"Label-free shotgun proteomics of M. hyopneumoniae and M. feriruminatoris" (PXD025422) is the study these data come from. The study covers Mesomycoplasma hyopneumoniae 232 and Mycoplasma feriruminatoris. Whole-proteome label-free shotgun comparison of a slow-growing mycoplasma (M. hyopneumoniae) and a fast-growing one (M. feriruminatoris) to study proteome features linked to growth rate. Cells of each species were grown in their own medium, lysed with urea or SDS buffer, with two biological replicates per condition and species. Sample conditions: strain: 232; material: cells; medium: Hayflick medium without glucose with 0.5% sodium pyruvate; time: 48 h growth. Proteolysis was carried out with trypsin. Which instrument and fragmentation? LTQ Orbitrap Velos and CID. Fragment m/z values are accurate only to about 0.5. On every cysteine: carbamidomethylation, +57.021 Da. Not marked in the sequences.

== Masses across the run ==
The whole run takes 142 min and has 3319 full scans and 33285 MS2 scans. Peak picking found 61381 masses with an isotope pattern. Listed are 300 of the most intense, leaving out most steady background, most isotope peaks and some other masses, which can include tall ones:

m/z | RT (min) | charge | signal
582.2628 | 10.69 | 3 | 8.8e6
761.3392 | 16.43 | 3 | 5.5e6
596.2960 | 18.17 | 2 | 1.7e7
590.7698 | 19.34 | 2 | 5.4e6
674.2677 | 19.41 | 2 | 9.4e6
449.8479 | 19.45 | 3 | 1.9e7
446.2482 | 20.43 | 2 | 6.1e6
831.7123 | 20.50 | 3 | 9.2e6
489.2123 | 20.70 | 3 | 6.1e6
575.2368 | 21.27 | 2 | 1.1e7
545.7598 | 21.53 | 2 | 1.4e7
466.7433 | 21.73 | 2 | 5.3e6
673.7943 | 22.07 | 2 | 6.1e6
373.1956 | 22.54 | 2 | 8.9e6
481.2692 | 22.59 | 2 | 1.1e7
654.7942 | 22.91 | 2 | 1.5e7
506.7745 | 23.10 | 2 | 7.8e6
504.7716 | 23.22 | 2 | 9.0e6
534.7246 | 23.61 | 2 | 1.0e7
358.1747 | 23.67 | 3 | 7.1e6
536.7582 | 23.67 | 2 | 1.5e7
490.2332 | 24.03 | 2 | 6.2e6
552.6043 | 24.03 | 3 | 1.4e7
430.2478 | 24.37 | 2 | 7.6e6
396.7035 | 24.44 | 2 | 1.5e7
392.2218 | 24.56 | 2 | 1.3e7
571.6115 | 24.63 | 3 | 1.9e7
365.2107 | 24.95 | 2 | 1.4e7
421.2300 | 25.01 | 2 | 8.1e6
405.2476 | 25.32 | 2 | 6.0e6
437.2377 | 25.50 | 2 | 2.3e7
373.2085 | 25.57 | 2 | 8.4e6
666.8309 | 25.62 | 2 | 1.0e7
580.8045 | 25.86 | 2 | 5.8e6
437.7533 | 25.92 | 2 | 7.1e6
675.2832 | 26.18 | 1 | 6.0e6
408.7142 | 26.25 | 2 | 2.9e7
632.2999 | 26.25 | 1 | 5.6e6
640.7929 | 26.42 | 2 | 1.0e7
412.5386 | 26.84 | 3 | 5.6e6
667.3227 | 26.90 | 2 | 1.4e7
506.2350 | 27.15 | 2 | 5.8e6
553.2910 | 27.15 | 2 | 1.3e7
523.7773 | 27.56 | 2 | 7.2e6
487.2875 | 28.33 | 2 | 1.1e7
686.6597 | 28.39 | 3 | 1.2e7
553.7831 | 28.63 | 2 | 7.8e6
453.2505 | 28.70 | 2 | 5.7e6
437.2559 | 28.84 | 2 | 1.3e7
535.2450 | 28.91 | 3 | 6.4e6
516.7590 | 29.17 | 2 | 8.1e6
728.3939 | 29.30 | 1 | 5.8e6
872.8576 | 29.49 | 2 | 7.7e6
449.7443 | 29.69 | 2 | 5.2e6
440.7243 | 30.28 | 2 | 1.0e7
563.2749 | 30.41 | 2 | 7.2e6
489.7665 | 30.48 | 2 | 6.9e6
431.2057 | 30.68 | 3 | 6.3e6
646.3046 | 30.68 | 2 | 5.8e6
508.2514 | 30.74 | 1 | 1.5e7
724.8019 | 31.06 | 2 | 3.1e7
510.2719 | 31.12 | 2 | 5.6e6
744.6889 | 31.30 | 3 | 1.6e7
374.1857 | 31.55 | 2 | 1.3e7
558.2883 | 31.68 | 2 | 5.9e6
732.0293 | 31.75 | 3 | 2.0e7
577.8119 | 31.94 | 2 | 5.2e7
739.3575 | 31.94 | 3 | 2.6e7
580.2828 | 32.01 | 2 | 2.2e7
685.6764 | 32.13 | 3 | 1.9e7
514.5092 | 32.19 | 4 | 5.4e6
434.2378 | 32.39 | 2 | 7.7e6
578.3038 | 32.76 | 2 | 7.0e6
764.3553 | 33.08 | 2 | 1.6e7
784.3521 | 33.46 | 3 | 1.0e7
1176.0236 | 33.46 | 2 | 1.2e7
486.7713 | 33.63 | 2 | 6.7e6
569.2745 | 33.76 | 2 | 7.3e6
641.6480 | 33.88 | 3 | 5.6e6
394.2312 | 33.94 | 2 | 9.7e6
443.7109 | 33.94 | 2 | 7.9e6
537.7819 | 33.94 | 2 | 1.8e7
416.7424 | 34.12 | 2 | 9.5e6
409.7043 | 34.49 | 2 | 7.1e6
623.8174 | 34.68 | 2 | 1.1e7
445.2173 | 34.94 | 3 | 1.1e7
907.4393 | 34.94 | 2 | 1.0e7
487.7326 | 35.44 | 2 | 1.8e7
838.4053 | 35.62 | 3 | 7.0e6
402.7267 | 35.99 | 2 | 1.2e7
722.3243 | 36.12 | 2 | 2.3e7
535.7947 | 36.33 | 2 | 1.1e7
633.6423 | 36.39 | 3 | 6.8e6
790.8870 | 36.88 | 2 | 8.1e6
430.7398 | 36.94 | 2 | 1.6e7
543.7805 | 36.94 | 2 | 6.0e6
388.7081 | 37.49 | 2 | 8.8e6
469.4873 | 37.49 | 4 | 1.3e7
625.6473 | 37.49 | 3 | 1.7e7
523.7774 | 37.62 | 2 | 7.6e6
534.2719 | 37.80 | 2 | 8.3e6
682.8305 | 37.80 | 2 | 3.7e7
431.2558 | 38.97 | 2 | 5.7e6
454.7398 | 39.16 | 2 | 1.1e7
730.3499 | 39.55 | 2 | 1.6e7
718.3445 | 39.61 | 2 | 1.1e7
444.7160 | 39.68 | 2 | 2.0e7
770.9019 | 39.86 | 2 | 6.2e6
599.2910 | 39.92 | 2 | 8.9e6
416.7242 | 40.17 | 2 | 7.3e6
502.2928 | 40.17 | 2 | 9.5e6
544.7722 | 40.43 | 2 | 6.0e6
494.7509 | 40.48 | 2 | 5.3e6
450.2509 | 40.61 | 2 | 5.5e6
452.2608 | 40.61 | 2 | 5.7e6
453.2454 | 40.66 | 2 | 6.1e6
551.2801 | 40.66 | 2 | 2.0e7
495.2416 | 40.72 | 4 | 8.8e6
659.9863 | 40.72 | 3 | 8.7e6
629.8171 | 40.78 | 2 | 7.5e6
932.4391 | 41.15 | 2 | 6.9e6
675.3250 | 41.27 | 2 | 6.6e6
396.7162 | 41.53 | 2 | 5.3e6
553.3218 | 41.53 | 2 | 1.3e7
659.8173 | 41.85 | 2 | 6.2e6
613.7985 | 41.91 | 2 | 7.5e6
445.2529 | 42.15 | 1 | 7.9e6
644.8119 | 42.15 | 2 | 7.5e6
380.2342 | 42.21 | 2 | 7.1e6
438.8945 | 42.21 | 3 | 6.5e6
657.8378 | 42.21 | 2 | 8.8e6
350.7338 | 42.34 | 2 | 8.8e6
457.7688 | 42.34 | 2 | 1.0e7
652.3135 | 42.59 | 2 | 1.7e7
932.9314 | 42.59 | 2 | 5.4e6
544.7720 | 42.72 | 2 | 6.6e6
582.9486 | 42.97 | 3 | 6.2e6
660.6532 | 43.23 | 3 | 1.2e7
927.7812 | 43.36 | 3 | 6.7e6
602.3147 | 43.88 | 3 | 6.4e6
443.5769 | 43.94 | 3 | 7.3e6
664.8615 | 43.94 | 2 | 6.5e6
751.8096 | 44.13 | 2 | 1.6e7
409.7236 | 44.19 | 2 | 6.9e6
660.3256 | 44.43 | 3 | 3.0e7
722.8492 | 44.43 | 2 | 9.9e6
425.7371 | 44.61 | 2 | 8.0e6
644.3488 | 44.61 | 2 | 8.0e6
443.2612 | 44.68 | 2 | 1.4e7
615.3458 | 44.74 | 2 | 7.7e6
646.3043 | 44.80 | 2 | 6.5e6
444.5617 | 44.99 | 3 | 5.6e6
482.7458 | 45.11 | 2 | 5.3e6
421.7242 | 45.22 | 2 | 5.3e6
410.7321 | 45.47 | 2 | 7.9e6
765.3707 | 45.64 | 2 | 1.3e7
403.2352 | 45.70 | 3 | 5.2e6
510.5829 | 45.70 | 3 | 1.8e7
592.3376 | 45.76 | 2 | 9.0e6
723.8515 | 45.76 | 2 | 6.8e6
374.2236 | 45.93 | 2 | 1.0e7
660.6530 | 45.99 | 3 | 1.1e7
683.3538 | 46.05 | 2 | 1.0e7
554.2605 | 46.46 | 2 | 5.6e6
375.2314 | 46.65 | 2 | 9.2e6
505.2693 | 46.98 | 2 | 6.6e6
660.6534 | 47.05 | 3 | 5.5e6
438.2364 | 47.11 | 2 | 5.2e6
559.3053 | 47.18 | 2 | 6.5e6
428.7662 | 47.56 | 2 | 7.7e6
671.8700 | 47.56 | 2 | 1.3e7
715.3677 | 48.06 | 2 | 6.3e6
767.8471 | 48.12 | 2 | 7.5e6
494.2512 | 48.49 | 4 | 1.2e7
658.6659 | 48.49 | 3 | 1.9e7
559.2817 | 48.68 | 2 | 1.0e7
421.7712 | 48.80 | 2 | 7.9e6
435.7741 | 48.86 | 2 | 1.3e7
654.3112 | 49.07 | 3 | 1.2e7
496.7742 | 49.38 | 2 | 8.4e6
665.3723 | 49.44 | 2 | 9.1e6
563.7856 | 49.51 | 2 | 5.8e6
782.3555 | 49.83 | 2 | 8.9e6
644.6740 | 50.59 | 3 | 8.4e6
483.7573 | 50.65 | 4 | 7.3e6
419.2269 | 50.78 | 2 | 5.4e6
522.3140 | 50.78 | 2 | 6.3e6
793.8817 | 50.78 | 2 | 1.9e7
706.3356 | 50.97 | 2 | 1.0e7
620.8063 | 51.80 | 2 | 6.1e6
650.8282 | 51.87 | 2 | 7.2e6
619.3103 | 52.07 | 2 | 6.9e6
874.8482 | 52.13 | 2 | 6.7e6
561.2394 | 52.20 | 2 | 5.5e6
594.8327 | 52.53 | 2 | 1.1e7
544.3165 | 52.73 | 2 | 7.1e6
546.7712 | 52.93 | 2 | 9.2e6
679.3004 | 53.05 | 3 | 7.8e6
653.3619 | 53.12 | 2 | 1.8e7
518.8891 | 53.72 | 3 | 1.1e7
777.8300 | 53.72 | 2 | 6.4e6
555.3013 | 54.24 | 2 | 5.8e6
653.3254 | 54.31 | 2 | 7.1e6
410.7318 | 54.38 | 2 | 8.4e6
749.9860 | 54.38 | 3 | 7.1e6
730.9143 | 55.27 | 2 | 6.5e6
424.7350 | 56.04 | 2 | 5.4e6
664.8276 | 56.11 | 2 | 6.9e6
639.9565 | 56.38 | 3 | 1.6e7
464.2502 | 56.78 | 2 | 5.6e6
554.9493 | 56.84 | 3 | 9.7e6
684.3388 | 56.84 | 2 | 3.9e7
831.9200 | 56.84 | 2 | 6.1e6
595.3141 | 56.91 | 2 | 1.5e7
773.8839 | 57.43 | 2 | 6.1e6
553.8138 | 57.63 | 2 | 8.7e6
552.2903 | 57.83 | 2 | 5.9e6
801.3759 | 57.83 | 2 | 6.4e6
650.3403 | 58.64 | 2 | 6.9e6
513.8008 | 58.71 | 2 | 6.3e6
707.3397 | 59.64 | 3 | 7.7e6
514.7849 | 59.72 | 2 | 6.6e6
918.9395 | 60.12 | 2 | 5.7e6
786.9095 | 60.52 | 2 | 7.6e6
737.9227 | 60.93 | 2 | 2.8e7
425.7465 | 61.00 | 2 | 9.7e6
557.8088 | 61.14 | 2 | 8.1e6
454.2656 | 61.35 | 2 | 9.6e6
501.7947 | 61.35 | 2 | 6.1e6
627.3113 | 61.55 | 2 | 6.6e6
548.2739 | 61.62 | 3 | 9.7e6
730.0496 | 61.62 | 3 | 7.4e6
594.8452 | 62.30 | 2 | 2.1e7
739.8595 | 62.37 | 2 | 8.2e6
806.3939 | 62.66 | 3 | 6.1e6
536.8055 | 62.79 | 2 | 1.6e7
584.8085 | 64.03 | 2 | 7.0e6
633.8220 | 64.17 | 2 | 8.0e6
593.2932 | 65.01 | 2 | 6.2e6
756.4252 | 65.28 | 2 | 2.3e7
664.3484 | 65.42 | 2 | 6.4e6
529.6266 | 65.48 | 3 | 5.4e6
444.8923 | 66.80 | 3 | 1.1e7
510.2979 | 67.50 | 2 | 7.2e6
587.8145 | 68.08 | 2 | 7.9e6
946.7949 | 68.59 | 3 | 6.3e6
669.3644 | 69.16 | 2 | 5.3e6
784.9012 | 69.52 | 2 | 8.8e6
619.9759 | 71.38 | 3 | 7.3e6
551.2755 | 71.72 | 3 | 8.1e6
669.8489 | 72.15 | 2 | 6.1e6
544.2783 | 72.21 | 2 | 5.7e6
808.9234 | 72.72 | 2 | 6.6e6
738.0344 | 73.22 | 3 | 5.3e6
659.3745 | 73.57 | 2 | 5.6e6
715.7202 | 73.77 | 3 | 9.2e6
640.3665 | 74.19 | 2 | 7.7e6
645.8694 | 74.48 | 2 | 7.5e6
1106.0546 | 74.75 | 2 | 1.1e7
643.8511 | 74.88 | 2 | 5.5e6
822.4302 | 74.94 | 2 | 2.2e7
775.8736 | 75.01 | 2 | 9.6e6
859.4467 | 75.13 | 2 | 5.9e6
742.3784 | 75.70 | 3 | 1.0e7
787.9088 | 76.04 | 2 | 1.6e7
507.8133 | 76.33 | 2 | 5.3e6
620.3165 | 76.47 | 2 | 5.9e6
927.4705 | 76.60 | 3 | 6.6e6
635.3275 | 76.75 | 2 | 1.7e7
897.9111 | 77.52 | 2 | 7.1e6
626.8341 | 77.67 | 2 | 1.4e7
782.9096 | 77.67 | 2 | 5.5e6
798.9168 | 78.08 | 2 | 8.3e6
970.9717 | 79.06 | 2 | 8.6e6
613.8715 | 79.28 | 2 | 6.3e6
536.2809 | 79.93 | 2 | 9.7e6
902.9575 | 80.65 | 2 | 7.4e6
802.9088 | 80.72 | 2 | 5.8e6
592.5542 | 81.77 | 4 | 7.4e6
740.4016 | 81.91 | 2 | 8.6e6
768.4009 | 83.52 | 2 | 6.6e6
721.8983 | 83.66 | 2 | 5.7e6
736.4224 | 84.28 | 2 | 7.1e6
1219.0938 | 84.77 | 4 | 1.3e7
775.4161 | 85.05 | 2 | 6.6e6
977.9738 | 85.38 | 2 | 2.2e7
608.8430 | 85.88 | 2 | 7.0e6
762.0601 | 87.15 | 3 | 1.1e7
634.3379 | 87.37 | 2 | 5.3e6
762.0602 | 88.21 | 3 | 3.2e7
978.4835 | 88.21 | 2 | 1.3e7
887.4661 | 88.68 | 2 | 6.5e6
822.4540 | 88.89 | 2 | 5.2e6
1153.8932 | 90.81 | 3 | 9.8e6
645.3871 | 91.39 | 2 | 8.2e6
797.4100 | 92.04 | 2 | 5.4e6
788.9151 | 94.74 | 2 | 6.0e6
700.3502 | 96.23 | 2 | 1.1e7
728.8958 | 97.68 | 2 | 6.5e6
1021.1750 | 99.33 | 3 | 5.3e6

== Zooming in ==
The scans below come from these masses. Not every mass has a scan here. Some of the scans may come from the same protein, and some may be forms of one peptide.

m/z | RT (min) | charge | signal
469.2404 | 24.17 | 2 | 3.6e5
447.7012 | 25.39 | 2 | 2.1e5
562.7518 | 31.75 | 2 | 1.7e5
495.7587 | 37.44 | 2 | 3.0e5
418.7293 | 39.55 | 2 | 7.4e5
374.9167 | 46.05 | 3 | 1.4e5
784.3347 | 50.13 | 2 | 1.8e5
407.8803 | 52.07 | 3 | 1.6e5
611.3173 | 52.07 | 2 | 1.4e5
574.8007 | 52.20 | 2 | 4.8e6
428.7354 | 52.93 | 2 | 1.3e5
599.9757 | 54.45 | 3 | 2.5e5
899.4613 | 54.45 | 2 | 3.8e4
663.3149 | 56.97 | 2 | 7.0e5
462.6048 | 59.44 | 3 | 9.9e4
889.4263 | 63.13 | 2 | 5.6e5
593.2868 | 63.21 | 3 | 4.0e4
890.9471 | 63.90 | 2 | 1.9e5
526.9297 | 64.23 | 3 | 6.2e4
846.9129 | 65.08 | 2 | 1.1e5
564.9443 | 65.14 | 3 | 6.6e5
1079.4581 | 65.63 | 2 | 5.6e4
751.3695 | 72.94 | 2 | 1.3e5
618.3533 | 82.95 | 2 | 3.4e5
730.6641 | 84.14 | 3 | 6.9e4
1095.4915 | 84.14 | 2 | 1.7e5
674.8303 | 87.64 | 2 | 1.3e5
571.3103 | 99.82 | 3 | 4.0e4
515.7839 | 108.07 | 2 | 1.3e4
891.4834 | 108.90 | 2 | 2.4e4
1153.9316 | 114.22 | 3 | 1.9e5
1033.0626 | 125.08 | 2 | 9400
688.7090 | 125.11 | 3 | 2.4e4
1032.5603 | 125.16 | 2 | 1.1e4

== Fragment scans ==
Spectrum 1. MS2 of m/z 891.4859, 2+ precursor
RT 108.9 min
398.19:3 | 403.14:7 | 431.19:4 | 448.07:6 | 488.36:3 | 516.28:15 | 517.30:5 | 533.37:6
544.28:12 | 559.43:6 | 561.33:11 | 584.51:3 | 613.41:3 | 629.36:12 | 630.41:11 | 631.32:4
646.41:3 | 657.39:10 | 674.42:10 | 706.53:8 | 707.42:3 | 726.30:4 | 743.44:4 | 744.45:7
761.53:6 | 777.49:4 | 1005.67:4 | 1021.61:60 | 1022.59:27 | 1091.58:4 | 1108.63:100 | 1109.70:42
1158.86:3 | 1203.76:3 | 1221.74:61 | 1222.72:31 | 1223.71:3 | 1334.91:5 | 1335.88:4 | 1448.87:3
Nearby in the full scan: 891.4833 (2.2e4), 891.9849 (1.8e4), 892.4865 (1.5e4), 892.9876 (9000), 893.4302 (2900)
Assignments:
488.36 y4
559.43 y5
706.53 y6
777.49 y7
1021.61 y9
1108.63 y10
1221.74 y11
1334.91 y12
1448.87 y13
561.33 b5
674.42 b6
761.53 b7
1005.67 b9
1223.71 b11
1091.58 y10-NH3
1203.76 y11-H2O
431.19 b4-NH3
544.28 b5-NH3
657.39 b6-NH3
743.44 b7-H2O
744.45 b7-NH3
533.37 a5
646.41 a6
707.42 y6 13C
1022.59 y9 13C
1109.70 y10 13C
1222.72 y11 13C
1335.88 y12 13C
Candidates, best first:
* YGLNIISPFAFANNLK (confidence 99%)
Protein: Uncharacterized protein (mhp478, Q600H7, Mesomycoplasma hyopneumoniae)

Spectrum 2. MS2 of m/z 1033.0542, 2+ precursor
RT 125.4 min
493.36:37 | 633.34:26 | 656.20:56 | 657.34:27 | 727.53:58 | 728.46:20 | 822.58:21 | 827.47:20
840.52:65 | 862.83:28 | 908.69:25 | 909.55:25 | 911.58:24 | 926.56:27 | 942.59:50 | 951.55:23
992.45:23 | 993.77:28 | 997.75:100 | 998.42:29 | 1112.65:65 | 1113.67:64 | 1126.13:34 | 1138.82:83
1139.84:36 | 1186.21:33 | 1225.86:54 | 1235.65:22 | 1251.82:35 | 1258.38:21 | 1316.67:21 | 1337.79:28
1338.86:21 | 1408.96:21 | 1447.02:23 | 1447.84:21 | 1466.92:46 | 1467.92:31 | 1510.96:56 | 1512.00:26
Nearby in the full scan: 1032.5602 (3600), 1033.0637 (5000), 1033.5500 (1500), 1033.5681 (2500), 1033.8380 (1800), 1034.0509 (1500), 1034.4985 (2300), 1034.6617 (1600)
Assignments:
493.36 y4
727.53 y6
840.52 y7
1138.82 y10
1251.82 y11
1466.92 y13
911.58 y16 2+
926.56 b8
1337.79 b12
1408.96 b13
822.58 y7-H2O
951.55 y8-NH3
908.69 b8-H2O
909.55 b8-NH3
728.46 y6 13C
1139.84 y10 13C
1338.86 b12 13C
1467.92 y13 13C
Candidates, best first:
* EINQLSQILGQIAYFAQK picked at isotope +1 (confidence 85%)
Protein: Uncharacterized protein (mhp478, Q600H7, Mesomycoplasma hyopneumoniae)

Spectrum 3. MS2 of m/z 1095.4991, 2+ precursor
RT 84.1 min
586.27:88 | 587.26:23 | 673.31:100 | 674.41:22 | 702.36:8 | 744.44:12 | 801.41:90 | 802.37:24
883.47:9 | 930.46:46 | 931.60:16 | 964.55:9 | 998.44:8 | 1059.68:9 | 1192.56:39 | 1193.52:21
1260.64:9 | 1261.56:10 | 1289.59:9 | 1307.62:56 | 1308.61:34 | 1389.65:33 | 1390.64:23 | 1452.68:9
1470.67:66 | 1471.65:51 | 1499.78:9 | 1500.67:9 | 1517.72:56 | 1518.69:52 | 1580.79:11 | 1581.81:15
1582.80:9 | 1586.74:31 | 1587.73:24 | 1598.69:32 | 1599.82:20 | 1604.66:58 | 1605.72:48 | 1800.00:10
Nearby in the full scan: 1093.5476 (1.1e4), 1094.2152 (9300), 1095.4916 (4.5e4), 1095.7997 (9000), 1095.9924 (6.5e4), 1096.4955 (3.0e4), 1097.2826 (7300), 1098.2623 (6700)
Assignments:
586.27 y4
673.31 y5
744.44 y6
801.41 y7
930.46 y8
1192.56 y10
1307.62 y11
1470.67 y12
1598.69 y13
964.55 y16 2+
883.47 b7
998.44 b8
1260.64 b10
1389.65 b11
1517.72 b13
1604.66 b14
1289.59 y11-H2O
1452.68 y12-H2O
1580.79 y13-H2O
702.36 b6-H2O
1499.78 b13-H2O
1586.74 b14-H2O
587.26 y4 13C
674.41 y5 13C
802.37 y7 13C
931.60 y8 13C
1193.52 y10 13C
1308.61 y11 13C
1390.64 b11 13C
1471.65 y12 13C
1518.69 b13 13C
1587.73 b14-H2O 13C
1599.82 y13 13C
1605.72 b14 13C
Candidates, best first:
* VYESLQYDDFEGASPWQR (confidence 90%)
Protein: Uncharacterized protein (mhp478, Q600H7, Mesomycoplasma hyopneumoniae)

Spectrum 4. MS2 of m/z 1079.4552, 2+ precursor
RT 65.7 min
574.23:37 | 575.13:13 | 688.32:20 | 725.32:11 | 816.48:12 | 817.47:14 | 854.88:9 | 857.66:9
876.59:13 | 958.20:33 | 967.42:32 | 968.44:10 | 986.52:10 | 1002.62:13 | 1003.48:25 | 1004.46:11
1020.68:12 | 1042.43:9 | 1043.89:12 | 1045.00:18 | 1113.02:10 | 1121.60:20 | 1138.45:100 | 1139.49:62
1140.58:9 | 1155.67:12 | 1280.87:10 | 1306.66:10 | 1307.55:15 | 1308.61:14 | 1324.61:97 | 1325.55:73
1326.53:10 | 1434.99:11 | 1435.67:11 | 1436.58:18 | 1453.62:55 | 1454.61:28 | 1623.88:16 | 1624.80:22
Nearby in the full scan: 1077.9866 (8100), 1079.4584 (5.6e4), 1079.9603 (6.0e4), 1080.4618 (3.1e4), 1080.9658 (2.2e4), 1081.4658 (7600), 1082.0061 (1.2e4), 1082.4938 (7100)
Assignments:
725.32 y6
967.42 y8
1138.45 y10
1324.61 y11
1453.62 y12
1623.88 y14
876.59 y15 2+
958.20 y16 2+
1306.66 y11-H2O
1307.55 y11-NH3
1435.67 y12-H2O
1436.58 y12-NH3
574.23 b5-H2O
688.32 b6-NH3
816.48 b7-H2O
817.47 b7-NH3
1003.48 b8-NH3
575.13 b5-H2O 13C
968.44 y8 13C
1004.46 b8-NH3 13C
1139.49 y10 13C
1308.61 y11-NH3 13C
1325.55 y11 13C
1454.61 y12 13C
Candidates, best first:
* ENYQGLEWGNNQNDDYAK (confidence 90%)
Protein: Uncharacterized protein (mhp478, Q600H7, Mesomycoplasma hyopneumoniae)

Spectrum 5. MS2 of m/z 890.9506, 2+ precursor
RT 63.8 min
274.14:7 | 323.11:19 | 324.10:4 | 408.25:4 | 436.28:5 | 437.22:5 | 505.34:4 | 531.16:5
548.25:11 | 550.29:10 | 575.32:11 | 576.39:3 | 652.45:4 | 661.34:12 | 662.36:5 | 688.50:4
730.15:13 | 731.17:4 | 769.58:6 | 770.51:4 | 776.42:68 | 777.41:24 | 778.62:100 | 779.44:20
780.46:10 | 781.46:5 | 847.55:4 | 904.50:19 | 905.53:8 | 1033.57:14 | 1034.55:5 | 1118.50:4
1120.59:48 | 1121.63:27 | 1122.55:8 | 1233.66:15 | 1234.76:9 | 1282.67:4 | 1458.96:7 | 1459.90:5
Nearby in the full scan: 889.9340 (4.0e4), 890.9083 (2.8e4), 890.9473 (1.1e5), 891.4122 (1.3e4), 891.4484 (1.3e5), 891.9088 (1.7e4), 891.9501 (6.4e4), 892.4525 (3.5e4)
Assignments:
274.14 y2
550.29 y4
776.42 y6
904.50 y7
1033.57 y8
1120.59 y9
1233.66 y10
1458.96 y12
730.15 y12 2+
778.62 y13 2+
323.11 b3
548.25 b5
661.34 b6
769.58 y13-H2O 2+
531.16 b5-NH3
777.41 y6 13C
905.53 y7 13C
1034.55 y8 13C
1121.63 y9 13C
1234.76 y10 13C
1459.90 y12 13C
Candidates, best first:
* (pyro)-QNPPQISEKPEFEVR (confidence 99%)
Protein: Uncharacterized protein (mhp478, Q600H7, Mesomycoplasma hyopneumoniae)

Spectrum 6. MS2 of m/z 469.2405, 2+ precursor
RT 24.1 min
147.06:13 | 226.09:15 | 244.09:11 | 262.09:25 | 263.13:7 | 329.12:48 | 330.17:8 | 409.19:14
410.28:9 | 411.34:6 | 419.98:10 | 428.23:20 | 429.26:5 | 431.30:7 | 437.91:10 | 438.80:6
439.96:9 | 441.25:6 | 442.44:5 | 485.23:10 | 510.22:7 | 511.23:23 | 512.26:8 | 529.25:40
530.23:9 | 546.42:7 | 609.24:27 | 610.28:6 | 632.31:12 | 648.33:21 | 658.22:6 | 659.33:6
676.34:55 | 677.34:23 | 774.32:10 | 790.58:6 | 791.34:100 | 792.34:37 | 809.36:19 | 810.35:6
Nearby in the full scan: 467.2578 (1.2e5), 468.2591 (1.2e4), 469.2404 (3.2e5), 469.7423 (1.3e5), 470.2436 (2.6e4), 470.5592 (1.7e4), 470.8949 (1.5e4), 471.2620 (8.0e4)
Assignments:
147.06 y1
262.09 y2
409.19 y3
510.22 y4
609.24 y5
329.12 b3
428.23 b4
529.25 b5
676.34 b6
791.34 b7
244.09 y2-H2O
511.23 b5-H2O
658.22 b6-H2O
774.32 b7-NH3
648.33 a6
429.26 b4 13C
530.23 b5 13C
610.28 y5 13C
677.34 b6 13C
792.34 b7 13C
Candidates, best first:
* RGDVTFDK (confidence 99%)
Protein: Uncharacterized protein (mhp478, Q600H7, Mesomycoplasma hyopneumoniae)

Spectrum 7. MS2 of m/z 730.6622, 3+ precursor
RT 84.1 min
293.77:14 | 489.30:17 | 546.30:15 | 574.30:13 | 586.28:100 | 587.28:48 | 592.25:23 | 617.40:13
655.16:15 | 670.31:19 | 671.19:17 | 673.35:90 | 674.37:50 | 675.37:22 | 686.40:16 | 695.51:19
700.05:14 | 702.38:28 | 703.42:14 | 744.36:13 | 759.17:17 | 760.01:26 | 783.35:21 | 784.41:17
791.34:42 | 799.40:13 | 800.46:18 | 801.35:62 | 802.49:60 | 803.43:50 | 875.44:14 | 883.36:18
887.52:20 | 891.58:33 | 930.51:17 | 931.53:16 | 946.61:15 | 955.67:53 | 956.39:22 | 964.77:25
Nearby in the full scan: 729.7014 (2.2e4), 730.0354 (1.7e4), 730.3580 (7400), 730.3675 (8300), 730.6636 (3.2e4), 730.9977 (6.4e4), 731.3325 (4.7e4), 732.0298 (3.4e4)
Same neutral mass as scan 3, in a different charge state and at about the same time. The peaks in common include scan 3's b7, y4, y5, y6, y7 and y8.
Assignments:
489.30 y3
586.28 y4
293.77 y4 2+
673.35 y5
744.36 y6
801.35 y7
930.51 y8
592.25 b5
883.36 b7
695.51 b11 2+
759.17 b13 2+
783.35 y7-H2O
574.30 b5-H2O
702.38 b6-H2O
686.40 b11-H2O 2+
587.28 y4 13C
674.37 y5 13C
703.42 b6-H2O 13C
Candidates, best first:
* VYESLQYDDFEGASPWQR (confidence 99%)
Protein: Uncharacterized protein (mhp478, Q600H7, Mesomycoplasma hyopneumoniae)

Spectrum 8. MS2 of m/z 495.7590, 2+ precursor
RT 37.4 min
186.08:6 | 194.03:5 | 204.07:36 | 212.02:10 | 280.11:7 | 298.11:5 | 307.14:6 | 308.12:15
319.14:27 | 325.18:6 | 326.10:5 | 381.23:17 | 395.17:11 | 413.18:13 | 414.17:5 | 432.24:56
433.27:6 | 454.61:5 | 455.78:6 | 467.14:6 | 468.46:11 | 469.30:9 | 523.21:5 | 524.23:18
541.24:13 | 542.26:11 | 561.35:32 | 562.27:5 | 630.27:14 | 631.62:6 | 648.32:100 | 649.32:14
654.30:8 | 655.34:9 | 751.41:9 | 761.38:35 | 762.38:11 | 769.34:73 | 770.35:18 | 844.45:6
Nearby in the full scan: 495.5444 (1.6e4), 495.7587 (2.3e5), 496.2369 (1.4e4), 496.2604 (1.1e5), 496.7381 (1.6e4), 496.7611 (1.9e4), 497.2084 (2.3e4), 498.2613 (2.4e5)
Assignments:
204.07 y2
319.14 y3
432.24 y4
561.35 y5
648.32 y6
761.38 y7
381.23 y7 2+
186.08 y2-H2O
630.27 y6-H2O
212.02 b2-H2O
325.18 b3-H2O
413.18 b4-NH3
541.24 b5-H2O
654.30 b6-H2O
655.34 b6-NH3
769.34 b7-H2O
433.27 y4 13C
562.27 y5 13C
649.32 y6 13C
762.38 y7 13C
Candidates, best first:
* QTISELDGK (confidence 99%)
Protein: Uncharacterized protein (mhp478, Q600H7, Mesomycoplasma hyopneumoniae)

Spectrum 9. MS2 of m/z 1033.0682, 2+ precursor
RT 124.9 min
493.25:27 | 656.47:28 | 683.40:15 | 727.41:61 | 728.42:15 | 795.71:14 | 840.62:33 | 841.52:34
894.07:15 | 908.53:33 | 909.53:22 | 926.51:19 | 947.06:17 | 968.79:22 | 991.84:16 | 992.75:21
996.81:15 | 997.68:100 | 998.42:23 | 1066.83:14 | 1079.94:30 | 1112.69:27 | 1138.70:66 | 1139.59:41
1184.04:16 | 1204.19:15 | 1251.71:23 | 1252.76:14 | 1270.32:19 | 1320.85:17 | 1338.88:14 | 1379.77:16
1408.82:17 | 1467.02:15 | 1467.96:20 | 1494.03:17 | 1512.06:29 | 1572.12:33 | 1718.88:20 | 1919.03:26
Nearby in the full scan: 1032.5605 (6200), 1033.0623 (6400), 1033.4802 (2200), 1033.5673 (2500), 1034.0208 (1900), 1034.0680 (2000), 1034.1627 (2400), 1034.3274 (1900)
Assignments:
493.25 y4
656.47 y5
727.41 y6
840.62 y7
1138.70 y10
1251.71 y11
1379.77 y12
1467.02 y13
926.51 b8
1408.82 b13
1572.12 b14
1718.88 b15
908.53 b8-H2O
1320.85 b12-NH3
728.42 y6 13C
1139.59 y10 13C
1252.76 y11 13C
Candidates, best first:
* EINQLSQILGQIAYFAQK picked at isotope +1 (confidence 98%)
Protein: Uncharacterized protein (mhp478, Q600H7, Mesomycoplasma hyopneumoniae)

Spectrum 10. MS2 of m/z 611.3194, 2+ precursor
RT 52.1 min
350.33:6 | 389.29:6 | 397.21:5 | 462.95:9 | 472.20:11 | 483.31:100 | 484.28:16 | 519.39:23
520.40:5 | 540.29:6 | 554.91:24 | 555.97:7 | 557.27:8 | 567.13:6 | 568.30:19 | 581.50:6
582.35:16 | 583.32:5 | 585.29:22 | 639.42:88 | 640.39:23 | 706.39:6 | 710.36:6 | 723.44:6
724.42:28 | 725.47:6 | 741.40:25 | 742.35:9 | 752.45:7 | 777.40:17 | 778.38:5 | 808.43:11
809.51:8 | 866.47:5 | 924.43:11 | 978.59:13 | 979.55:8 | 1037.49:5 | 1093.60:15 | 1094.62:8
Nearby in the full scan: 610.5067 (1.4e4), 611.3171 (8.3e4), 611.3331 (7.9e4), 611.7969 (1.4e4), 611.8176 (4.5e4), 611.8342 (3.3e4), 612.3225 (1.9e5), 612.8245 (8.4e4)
Assignments:
397.21 y3
777.40 y6
389.29 y6 2+
924.43 y7
462.95 y7 2+
1037.49 y8
519.39 y8 2+
554.91 y9 2+
582.35 b5
808.43 b7-NH3
583.32 b5 13C
778.38 y6 13C
Candidates, best first:
* IALFHNESYK (confidence 99%)
Protein: Uncharacterized protein (mhp478, Q600H7, Mesomycoplasma hyopneumoniae)

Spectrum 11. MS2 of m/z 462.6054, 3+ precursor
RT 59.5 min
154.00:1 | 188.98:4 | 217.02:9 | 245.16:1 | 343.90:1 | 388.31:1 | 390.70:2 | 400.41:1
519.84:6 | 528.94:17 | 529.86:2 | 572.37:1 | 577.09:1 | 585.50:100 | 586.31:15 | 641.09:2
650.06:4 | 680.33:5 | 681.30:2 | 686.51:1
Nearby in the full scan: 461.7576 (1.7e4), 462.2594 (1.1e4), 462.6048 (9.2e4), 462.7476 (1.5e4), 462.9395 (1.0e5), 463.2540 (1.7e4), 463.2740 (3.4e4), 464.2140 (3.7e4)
Assignments:
528.94 y9 2+
585.50 y10 2+
650.06 y11 2+
217.02 b2
519.84 y9-H2O 2+
188.98 a2
Candidates, best first:
* SEIEQINLAIKK (confidence 99%)
Protein: Uncharacterized protein (mhp478, Q600H7, Mesomycoplasma hyopneumoniae)

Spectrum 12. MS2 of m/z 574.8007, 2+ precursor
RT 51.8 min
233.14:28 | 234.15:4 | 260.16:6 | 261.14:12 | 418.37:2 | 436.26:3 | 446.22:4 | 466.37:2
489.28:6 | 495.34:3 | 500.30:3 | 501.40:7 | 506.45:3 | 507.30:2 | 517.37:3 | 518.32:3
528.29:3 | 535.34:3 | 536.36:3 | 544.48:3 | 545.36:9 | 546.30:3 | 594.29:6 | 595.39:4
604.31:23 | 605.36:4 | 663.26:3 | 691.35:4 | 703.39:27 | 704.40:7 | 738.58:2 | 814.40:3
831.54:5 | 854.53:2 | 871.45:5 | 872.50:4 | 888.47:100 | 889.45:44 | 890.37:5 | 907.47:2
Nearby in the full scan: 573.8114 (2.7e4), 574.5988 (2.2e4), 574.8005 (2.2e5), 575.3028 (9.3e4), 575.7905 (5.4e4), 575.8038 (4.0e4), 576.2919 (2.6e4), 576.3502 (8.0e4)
Assignments:
260.16 y2
489.28 y4
604.31 y5
703.39 y6
831.54 y7
888.47 y8
501.40 y9 2+
261.14 b2
446.22 b4
545.36 b5
814.40 y7-NH3
528.29 b5-NH3
233.14 a2
517.37 a5
546.30 b5 13C
605.36 y5 13C
704.40 y6 13C
Candidates, best first:
* FIGQVDNDIK (confidence 99%)
Protein: Uncharacterized protein (mhp478, Q600H7, Mesomycoplasma hyopneumoniae)

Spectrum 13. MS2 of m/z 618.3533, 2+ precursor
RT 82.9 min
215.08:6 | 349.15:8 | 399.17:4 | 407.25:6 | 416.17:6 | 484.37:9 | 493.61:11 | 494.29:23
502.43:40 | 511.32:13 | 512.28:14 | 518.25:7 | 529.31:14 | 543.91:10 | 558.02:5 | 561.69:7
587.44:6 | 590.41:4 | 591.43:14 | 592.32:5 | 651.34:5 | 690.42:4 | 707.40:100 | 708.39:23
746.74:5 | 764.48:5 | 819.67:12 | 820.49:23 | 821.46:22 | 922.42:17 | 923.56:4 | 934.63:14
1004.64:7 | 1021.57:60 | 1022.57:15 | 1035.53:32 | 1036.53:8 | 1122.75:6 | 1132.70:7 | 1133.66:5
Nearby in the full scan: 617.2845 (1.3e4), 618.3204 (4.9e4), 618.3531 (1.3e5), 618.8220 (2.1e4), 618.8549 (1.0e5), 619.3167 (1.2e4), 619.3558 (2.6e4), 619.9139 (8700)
Assignments:
407.25 y3
494.29 y4
707.40 y6
820.49 y7
934.63 y8
1021.57 y9
1122.75 y10
215.08 b2
416.17 b4
529.31 b5
590.41 y5-H2O
690.42 y6-NH3
1004.64 y9-NH3
502.43 y9-H2O 2+
399.17 b4-NH3
512.28 b5-NH3
511.32 b5-H2O or y9 2+
708.39 y6 13C
1022.57 y9 13C
Candidates, best first:
* LTSNLVNSFLK (confidence 99%)
Protein: Uncharacterized protein (mhp478, Q600H7, Mesomycoplasma hyopneumoniae)

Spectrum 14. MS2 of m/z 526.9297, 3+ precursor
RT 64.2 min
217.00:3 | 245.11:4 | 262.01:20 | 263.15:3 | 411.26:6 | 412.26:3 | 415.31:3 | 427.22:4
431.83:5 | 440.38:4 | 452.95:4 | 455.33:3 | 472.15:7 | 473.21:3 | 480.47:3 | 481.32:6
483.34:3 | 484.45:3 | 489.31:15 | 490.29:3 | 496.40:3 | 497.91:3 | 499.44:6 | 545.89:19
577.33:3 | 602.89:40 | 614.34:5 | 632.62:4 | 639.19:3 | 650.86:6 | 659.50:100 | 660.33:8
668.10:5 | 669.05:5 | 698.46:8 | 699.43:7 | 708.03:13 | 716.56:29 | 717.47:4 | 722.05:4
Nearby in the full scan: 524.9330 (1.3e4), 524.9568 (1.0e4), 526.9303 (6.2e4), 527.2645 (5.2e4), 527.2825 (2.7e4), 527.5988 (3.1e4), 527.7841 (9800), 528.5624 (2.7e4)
Assignments:
577.33 y5
431.83 y7 2+
545.89 y9 2+
602.89 y10 2+
716.56 y12 2+
262.01 b2 or y2
489.31 b4 or y8 2+
659.50 y11 2+ or b11 2+
708.03 b12-H2O 2+ or y12-NH3 2+
Candidates, best first:
* FNLNLDRESIDDK (confidence 99%)
Protein: Uncharacterized protein (mhp478, Q600H7, Mesomycoplasma hyopneumoniae)

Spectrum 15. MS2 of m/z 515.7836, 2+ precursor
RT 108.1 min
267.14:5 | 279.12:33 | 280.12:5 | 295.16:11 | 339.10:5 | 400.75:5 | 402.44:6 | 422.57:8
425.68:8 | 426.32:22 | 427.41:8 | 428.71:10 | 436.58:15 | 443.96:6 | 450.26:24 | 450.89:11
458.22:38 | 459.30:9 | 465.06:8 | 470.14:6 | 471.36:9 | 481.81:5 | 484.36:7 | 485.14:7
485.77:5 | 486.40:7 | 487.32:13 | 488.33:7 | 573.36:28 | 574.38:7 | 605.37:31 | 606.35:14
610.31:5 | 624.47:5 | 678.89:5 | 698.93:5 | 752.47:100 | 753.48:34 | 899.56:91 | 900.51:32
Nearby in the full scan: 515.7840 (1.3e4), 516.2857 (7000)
Assignments:
279.12 y2
426.32 y3
573.36 y4
458.22 b4
605.37 b5
752.47 b6
899.56 b7
450.26 b7 2+
427.41 y3 13C
459.30 b4 13C
574.38 y4 13C
606.35 b5 13C
753.48 b6 13C
900.51 b7 13C
Candidates, best first:
* KSEIFFFL (confidence 98%)
Protein: Uncharacterized protein (mhp478, Q600H7, Mesomycoplasma hyopneumoniae)

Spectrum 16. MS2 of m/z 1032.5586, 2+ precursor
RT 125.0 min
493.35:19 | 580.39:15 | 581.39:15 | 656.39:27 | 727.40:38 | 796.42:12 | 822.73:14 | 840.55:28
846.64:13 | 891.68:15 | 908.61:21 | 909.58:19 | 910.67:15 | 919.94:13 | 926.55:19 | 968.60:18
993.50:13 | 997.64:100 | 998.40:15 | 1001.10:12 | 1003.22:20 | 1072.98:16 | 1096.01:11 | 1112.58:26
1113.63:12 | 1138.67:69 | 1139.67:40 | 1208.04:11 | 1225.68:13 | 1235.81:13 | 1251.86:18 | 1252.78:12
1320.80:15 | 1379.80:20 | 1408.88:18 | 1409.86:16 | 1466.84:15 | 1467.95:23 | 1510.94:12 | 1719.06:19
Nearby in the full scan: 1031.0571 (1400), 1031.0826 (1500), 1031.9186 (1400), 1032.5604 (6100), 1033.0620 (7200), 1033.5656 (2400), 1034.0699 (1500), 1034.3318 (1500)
Assignments:
493.35 y4
656.39 y5
727.40 y6
840.55 y7
968.60 y8
1138.67 y10
1251.86 y11
1379.80 y12
1466.84 y13
926.55 b8
1408.88 b13
1719.06 b15
580.39 b5-H2O
581.39 b5-NH3
796.42 b7-NH3
908.61 b8-H2O
1320.80 b12-NH3
1139.67 y10 13C
1252.78 y11 13C
1409.86 b13 13C
Candidates, best first:
* EINQLSQILGQIAYFAQK (confidence 98%)
Protein: Uncharacterized protein (mhp478, Q600H7, Mesomycoplasma hyopneumoniae)

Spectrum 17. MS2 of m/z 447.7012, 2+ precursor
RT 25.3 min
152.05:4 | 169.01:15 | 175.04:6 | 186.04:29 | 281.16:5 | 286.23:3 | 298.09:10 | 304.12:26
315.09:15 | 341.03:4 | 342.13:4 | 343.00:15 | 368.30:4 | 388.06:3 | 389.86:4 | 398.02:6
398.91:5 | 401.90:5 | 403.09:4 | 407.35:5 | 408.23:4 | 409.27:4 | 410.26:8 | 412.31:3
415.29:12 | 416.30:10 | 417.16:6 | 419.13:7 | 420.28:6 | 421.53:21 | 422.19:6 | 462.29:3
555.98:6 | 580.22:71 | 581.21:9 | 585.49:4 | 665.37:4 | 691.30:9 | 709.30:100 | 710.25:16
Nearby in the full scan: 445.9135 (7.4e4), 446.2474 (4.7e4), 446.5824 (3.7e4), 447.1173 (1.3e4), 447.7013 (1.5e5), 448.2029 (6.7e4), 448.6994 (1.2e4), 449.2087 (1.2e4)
Assignments:
175.04 y1
304.12 y2
580.22 y4
709.30 y5
419.13 y6 2+
186.04 b2
315.09 b3
462.29 b4
691.30 y5-H2O
410.26 y6-H2O 2+
169.01 b2-NH3
298.09 b3-NH3
581.21 y4 13C
710.25 y5 13C
Candidates, best first:
* GQEFEER (confidence 99%)
Protein: Uncharacterized protein (mhp478, Q600H7, Mesomycoplasma hyopneumoniae)

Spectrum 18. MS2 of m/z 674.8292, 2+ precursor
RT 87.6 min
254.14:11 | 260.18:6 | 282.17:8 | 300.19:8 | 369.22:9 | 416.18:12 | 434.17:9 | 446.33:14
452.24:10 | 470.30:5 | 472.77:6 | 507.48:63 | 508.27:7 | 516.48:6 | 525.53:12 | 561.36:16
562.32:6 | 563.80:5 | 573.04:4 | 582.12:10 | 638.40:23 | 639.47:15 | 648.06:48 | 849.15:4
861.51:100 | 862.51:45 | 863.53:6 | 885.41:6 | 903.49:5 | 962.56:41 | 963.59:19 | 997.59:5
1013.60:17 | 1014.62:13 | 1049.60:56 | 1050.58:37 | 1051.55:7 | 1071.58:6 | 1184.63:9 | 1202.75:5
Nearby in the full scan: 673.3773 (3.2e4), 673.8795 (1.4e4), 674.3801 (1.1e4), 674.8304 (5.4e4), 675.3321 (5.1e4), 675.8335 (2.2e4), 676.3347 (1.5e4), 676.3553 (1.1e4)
Assignments:
260.18 y2
446.33 y3
561.36 y4
861.51 y6
962.56 y7
1049.60 y8
525.53 y8 2+
582.12 y9 2+
300.19 b3
903.49 b8
472.77 y7-H2O 2+
516.48 y8-H2O 2+
573.04 y9-H2O 2+
282.17 b3-H2O
369.22 b4-H2O
470.30 b5-H2O
885.41 b8-H2O
1071.58 b9-H2O
1184.63 b10-H2O
562.32 y4 13C
862.51 y6 13C
963.59 y7 13C
1050.58 y8 13C
Candidates, best first:
* EGISTWNDWIK (confidence 99%)
Protein: Uncharacterized protein (mhp478, Q600H7, Mesomycoplasma hyopneumoniae)

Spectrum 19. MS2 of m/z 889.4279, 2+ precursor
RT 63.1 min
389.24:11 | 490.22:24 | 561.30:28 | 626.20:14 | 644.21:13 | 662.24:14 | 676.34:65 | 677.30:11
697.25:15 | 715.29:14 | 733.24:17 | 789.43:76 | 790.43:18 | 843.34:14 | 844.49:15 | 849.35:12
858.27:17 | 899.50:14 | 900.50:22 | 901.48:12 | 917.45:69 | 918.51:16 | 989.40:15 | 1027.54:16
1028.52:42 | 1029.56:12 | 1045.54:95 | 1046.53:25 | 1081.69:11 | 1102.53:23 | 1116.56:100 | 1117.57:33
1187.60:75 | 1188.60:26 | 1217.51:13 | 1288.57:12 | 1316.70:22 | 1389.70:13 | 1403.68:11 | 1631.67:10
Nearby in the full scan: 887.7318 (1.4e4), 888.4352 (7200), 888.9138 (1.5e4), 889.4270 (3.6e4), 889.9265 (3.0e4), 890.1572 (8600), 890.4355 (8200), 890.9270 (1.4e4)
Assignments:
389.24 y3
490.22 y4
561.30 y5
676.34 y6
789.43 y7
917.45 y8
1045.54 y9
1116.56 y10
1187.60 y11
1316.70 y12
1403.68 y13
662.24 b7
733.24 b8
989.40 b10
1102.53 b11
1217.51 b12
1288.57 b13
1389.70 b14
1631.67 b16
899.50 y8-H2O
900.50 y8-NH3
1027.54 y9-H2O
1028.52 y9-NH3
644.21 b7-H2O
715.29 b8-H2O
843.34 b9-H2O
677.30 y6 13C
790.43 y7 13C
901.48 y8-NH3 13C
918.51 y8 13C
1029.56 y9-NH3 13C
1046.53 y9 13C
1117.57 y10 13C
1188.60 y11 13C
Candidates, best first:
* AESSSEAAQQLDATLEK (confidence 99%)
Protein: Uncharacterized protein (mhp478, Q600H7, Mesomycoplasma hyopneumoniae)

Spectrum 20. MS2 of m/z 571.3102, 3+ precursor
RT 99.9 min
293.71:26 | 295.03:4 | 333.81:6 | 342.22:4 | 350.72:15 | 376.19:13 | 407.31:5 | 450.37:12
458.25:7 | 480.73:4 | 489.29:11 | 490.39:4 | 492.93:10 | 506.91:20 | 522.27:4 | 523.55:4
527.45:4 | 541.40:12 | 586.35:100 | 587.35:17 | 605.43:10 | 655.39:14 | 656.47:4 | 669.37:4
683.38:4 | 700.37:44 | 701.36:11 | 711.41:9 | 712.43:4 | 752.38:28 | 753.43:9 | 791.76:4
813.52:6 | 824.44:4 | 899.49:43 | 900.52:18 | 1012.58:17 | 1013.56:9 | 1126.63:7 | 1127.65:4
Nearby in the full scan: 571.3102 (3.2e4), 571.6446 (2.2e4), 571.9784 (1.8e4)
Compared with scan 15, this peptide measures about 681.36 Da heavier. Recurring here: scan 15's b4, b5, b6, b7 and b7 2+.
Assignments:
376.19 y3
489.29 y4
586.35 y5
293.71 y5 2+
700.37 y6
350.72 y6 2+
813.52 y7
407.31 y7 2+
480.73 y8 2+
458.25 b4
605.43 b5
752.38 b6
899.49 b7
450.37 b7 2+
1012.58 b8
506.91 b8 2+
1126.63 b9
683.38 y6-NH3
490.39 y4 13C
701.36 y6 13C
753.43 b6 13C
900.52 b7 13C
1013.56 b8 13C
1127.65 b9 13C
Candidates, best first:
* KSEIFFFLNPLNSR (confidence 99%)
Protein: Uncharacterized protein (mhp478, Q600H7, Mesomycoplasma hyopneumoniae)

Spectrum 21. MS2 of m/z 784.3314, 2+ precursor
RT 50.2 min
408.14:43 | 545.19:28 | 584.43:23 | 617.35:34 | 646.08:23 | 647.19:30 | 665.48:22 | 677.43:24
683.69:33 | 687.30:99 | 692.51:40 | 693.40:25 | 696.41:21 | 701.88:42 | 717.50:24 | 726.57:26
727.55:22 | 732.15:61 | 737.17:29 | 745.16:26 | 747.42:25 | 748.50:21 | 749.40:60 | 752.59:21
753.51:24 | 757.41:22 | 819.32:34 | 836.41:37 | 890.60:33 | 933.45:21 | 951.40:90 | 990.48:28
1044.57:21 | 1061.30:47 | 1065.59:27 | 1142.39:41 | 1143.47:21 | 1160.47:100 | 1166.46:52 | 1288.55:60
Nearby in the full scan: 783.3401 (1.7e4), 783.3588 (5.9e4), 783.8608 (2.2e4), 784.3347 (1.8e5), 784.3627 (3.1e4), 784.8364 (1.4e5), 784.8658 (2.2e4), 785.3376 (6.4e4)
Assignments:
408.14 y3
692.51 y6
749.40 y7
836.41 y8
951.40 y9
1166.46 y11
617.35 b6
732.15 b7
819.32 b8
990.48 b10
1061.30 b11
1160.47 b12
1288.55 b13
933.45 y9-H2O
1142.39 b12-H2O
Candidates, best first:
* SADQSQDSGNAVQNF (confidence 99%)
Protein: Uncharacterized protein (mhp478, Q600H7, Mesomycoplasma hyopneumoniae)

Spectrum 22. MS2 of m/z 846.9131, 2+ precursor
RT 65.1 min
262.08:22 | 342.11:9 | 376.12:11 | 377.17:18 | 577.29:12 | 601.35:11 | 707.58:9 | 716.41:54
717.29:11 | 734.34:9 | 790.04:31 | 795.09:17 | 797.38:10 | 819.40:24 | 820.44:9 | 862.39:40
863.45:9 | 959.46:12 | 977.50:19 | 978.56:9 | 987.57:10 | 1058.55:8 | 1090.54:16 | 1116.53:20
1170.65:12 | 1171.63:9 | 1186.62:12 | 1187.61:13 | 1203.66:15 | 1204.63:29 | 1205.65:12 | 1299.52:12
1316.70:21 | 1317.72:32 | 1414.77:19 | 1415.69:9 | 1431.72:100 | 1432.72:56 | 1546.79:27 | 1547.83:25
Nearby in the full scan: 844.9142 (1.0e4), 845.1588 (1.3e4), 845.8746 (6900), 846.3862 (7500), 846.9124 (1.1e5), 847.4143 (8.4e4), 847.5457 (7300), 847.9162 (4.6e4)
Assignments:
377.17 y3
577.29 y5
862.39 y7
977.50 y8
1090.54 y9
1204.63 y10
1317.72 y11
1431.72 y12
790.04 y13 2+
376.12 b3
716.41 b6
987.57 b8
1116.53 b9
1203.66 b10
1316.70 b11
1546.79 b13
959.46 y8-H2O
1187.61 y10-NH3
262.08 y2 or b2
707.58 y12-H2O 2+ or b12-H2O 2+
1186.62 y10-H2O or b10-NH3
1414.77 b12-NH3 or y12-NH3
717.29 b6 13C
863.45 y7 13C
978.56 y8 13C
1205.65 y10 13C
1432.72 y12 13C
1547.83 b13 13C
Candidates, best first:
* NFNLNLDRESIDDK (confidence 99%)
Protein: Uncharacterized protein (mhp478, Q600H7, Mesomycoplasma hyopneumoniae)

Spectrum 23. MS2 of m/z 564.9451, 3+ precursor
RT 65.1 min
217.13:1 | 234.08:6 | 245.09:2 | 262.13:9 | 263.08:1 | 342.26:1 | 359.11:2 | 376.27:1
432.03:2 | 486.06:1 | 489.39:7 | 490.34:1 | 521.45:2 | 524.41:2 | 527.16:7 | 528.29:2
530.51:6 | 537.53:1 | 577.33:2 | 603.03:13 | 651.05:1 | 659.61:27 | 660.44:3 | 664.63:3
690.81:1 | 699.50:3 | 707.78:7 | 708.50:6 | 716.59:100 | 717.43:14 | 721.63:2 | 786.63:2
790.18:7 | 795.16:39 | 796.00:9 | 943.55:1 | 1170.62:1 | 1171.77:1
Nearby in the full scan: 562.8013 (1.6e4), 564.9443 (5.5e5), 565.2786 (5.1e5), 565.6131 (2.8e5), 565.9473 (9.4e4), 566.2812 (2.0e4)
Assignments:
432.03 y7 2+
603.03 y10 2+
659.61 y11 2+
790.18 y13 2+
527.16 y13 3+
699.50 b6-NH3
234.08 a2
262.13 y2 or b2
716.59 y12 2+ or b12 2+
Candidates, best first:
* NFNLNLDRESIDDK (confidence 99%)
Protein: Uncharacterized protein (mhp478, Q600H7, Mesomycoplasma hyopneumoniae)

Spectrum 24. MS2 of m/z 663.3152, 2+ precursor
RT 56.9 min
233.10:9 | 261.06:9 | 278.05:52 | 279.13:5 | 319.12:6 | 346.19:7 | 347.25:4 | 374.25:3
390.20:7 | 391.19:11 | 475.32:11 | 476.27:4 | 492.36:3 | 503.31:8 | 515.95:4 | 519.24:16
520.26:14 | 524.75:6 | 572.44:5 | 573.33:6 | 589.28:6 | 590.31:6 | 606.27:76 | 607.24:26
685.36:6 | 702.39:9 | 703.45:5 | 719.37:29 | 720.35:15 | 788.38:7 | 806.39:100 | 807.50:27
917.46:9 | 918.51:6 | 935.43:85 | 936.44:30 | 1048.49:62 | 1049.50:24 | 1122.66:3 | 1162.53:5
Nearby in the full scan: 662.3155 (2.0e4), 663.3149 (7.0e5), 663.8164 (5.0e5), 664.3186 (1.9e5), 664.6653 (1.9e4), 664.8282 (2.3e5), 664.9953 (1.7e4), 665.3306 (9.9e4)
Assignments:
319.12 y3
390.20 y4
519.24 y5
606.27 y6
719.37 y7
806.39 y8
935.43 y9
1048.49 y10
524.75 y10 2+
278.05 b2
391.19 b3
520.26 b4
607.24 b5
936.44 b8
1122.66 b10
788.38 y8-H2O
917.46 y9-H2O
515.95 y10-H2O 2+
261.06 b2-NH3
374.25 b3-NH3
503.31 b4-NH3
590.31 b5-NH3
702.39 b6-H2O
492.36 a4
807.50 y8 13C
1049.50 y10 13C
Candidates, best first:
* YNIESISEADGK (confidence 99%)
Protein: Uncharacterized protein (mhp478, Q600H7, Mesomycoplasma hyopneumoniae)

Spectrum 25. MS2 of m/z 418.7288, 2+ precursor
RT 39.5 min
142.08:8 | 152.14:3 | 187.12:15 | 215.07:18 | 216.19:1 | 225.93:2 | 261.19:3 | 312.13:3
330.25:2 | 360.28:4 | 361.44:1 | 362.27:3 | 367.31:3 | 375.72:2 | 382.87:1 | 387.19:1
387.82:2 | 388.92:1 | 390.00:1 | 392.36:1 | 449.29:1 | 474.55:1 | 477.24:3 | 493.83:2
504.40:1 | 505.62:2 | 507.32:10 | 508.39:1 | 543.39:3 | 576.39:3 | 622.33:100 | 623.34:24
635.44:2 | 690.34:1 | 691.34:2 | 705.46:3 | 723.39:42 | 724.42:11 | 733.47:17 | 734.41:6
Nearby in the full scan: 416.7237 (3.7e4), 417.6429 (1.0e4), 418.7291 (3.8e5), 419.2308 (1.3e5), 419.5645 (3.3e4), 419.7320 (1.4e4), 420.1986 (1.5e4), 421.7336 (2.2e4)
Assignments:
261.19 y2
360.28 y3
507.32 y4
622.33 y5
723.39 y6
362.27 y6 2+
215.07 b2
330.25 b3
477.24 b4
576.39 b5
690.34 b6
705.46 y6-H2O
312.13 b3-H2O
187.12 a2
361.44 y3 13C
508.39 y4 13C
623.34 y5 13C
724.42 y6 13C
Candidates, best first:
* ITDFVNK (confidence 99%)
Protein: Uncharacterized protein (mhp478, Q600H7, Mesomycoplasma hyopneumoniae)

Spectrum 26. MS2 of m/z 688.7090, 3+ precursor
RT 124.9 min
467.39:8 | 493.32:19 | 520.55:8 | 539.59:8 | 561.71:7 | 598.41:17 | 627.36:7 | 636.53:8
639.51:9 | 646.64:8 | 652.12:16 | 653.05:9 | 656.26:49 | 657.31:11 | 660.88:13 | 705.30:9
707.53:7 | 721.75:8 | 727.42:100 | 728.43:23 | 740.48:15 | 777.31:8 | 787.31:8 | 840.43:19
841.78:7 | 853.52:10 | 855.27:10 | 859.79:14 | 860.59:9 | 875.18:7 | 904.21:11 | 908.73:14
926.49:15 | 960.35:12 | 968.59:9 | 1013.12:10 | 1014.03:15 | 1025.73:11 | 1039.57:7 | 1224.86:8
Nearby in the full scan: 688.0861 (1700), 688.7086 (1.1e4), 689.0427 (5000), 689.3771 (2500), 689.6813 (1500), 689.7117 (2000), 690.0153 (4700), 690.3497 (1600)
Same neutral mass as scan 16, at another charge and at about the same time. Shared peaks include scan 16's b8, y4, y5, y6, y7 and y8.
Assignments:
493.32 y4
656.26 y5
727.42 y6
840.43 y7
968.59 y8
1025.73 y9
598.41 b5
926.49 b8
1039.57 b9
520.55 b9 2+
1224.86 b11
705.30 b13 2+
859.79 b15 2+
467.39 b4-H2O
657.31 y5 13C
728.43 y6 13C
Candidates, best first:
* EINQLSQILGQIAYFAQK (confidence 90%)
Protein: Uncharacterized protein (mhp478, Q600H7, Mesomycoplasma hyopneumoniae)

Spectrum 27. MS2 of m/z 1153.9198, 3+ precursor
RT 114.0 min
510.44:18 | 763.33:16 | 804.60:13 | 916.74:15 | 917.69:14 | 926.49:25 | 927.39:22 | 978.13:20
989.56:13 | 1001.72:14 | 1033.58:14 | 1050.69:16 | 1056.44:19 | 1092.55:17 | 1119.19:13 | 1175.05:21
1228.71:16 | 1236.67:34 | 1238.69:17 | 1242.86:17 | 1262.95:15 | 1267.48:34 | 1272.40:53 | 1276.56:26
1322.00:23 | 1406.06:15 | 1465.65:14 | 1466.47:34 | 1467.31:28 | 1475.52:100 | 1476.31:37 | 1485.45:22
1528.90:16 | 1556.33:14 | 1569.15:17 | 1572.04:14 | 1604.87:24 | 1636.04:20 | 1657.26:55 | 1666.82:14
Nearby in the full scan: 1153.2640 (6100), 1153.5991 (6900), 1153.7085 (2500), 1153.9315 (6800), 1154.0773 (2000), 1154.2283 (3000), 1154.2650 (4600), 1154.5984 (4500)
Assignments:
763.33 y7
926.49 y8
1267.48 y11
1236.67 y22 2+
1272.40 y23 2+
1322.00 y24 2+
1475.52 y27 2+
510.44 b5
916.74 b9
1406.06 b26 2+
1485.45 b28 2+
1528.90 b29 2+
1657.26 b31 2+
1033.58 y19-H2O 2+
Candidates, best first:
* IAPDLPPIVAPEYTN(deam)LSASEIIN(deam)LYNSASQEK (confidence 35%)
Protein: Uncharacterized protein (mhp478, Q600H7, Mesomycoplasma hyopneumoniae), if the peptide is right

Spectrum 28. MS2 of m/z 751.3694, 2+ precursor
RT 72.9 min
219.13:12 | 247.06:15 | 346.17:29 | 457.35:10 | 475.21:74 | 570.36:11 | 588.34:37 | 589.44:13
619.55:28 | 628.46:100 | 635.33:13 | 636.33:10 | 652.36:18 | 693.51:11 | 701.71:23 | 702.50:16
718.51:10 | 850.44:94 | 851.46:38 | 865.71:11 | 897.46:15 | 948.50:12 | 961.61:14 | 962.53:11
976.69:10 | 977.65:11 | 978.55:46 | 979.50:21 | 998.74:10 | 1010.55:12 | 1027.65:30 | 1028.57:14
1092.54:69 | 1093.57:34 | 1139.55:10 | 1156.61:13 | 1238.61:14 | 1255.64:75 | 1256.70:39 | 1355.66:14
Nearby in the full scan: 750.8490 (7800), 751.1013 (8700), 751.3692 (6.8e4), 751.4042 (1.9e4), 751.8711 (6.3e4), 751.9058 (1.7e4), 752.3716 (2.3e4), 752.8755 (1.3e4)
Assignments:
346.17 y3
475.21 y4
588.34 y5
850.44 y7
978.55 y8
1092.54 y9
1255.64 y10
628.46 y10 2+
247.06 b2
652.36 b5
1027.65 b8
1156.61 b9
1355.66 b11
457.35 y4-H2O
570.36 y5-H2O
1238.61 y10-NH3
619.55 y10-H2O 2+
635.33 b5-NH3
897.46 b7-NH3
1010.55 b8-NH3
1139.55 b9-NH3
219.13 a2
589.44 y5 13C
851.46 y7 13C
979.50 y8 13C
1028.57 b8 13C
1093.57 y9 13C
1256.70 y10 13C
Candidates, best first:
* VFYNQDFLEAQK (confidence 99%)
Protein: Uncharacterized protein (mhp478, Q600H7, Mesomycoplasma hyopneumoniae)

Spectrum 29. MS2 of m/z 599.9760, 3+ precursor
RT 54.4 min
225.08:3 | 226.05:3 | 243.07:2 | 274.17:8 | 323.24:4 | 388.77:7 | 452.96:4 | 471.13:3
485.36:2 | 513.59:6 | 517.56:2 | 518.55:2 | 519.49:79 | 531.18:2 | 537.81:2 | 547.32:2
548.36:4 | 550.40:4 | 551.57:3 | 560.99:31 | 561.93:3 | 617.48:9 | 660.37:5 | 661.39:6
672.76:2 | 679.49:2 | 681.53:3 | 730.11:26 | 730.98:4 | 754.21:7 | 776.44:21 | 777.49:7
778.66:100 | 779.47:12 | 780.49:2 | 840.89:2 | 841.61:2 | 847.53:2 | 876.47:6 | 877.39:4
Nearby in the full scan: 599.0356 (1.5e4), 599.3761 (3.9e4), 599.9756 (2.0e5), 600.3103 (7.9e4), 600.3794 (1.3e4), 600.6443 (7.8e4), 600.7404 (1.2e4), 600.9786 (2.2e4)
Compared with scan 5, the neutral mass is about 17.02 Da heavier. Shared peaks include scan 5's y2, y4, y6, y12 2+ and y13 2+.
Assignments:
274.17 y2
550.40 y4
776.44 y6
388.77 y6 2+
452.96 y7 2+
517.56 y8 2+
560.99 y9 2+
617.48 y10 2+
681.53 y11 2+
730.11 y12 2+
778.66 y13 2+
519.49 y13 3+
243.07 b2
225.08 b2-H2O
226.05 b2-NH3
323.24 b3-NH3
547.32 b5-H2O
548.36 b5-NH3
660.37 b6-H2O
876.47 b8-H2O
777.49 y6 13C
877.39 b8-H2O 13C
Candidates, best first:
* QNPPQISEKPEFEVR (confidence 99%)
Protein: Uncharacterized protein (mhp478, Q600H7, Mesomycoplasma hyopneumoniae)

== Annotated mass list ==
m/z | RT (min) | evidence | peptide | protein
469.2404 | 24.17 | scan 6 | RGDVTFDK | mhp478
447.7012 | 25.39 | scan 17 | GQEFEER | mhp478
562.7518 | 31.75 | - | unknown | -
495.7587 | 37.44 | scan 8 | QTISELDGK | mhp478
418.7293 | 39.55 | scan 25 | ITDFVNK | mhp478
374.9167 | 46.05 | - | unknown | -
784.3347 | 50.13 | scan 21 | SADQSQDSGNAVQNF | mhp478
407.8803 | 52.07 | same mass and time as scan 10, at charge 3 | IALFHNESYK | mhp478
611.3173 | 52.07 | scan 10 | IALFHNESYK | mhp478
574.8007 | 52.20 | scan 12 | FIGQVDNDIK | mhp478
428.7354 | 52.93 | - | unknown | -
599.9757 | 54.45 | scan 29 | QNPPQISEKPEFEVR | mhp478
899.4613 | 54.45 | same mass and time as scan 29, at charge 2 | QNPPQISEKPEFEVR | mhp478
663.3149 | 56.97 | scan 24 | YNIESISEADGK | mhp478
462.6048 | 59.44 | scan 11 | SEIEQINLAIKK | mhp478
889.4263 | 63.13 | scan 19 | AESSSEAAQQLDATLEK | mhp478
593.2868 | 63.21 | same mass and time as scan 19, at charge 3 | AESSSEAAQQLDATLEK | mhp478
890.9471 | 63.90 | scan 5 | (pyro)-QNPPQISEKPEFEVR | mhp478
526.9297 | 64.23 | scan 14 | FNLNLDRESIDDK | mhp478
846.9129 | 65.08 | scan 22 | NFNLNLDRESIDDK | mhp478
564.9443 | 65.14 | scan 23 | NFNLNLDRESIDDK | mhp478
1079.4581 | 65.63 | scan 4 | ENYQGLEWGNNQNDDYAK | mhp478
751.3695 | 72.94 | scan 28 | VFYNQDFLEAQK | mhp478
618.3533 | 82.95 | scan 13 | LTSNLVNSFLK | mhp478
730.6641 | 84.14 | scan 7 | VYESLQYDDFEGASPWQR | mhp478
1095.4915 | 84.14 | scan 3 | VYESLQYDDFEGASPWQR | mhp478
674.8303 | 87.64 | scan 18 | EGISTWNDWIK | mhp478
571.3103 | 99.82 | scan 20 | KSEIFFFLNPLNSR | mhp478
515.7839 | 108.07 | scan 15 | KSEIFFFL | mhp478
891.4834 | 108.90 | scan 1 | YGLNIISPFAFANNLK | mhp478
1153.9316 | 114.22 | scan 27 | IAPDLPPIVAPEYTN(deam)LSASEIIN(deam)LYNSASQEK (only a guess) | mhp478, if the peptide is right
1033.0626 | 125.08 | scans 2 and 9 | EINQLSQILGQIAYFAQK picked at isotope +1 | mhp478
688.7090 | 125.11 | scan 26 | EINQLSQILGQIAYFAQK | mhp478
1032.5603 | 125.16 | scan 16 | EINQLSQILGQIAYFAQK | mhp478

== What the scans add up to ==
- Scans 1, 2, 3, 4, 5, 6, 7, 8, 9, 10, 11, 12, 13, 14, 15, 16, 17, 18, 19, 20, 21, 22, 23, 24, 25, 26, 28 and 29: 22 peptides of Uncharacterized protein (mhp478, Q600H7, Mesomycoplasma hyopneumoniae). These scans cover residues 105-114, 159-174, 177-202, 220-226, 254-267, 280-290, 315-326, 330-344, 377-390, 393-404, 411-417, 430-447, 504-515, 575-600, 619-639, 646-663 and 671-685 of its 744 residues. Scan 27 may belong here too.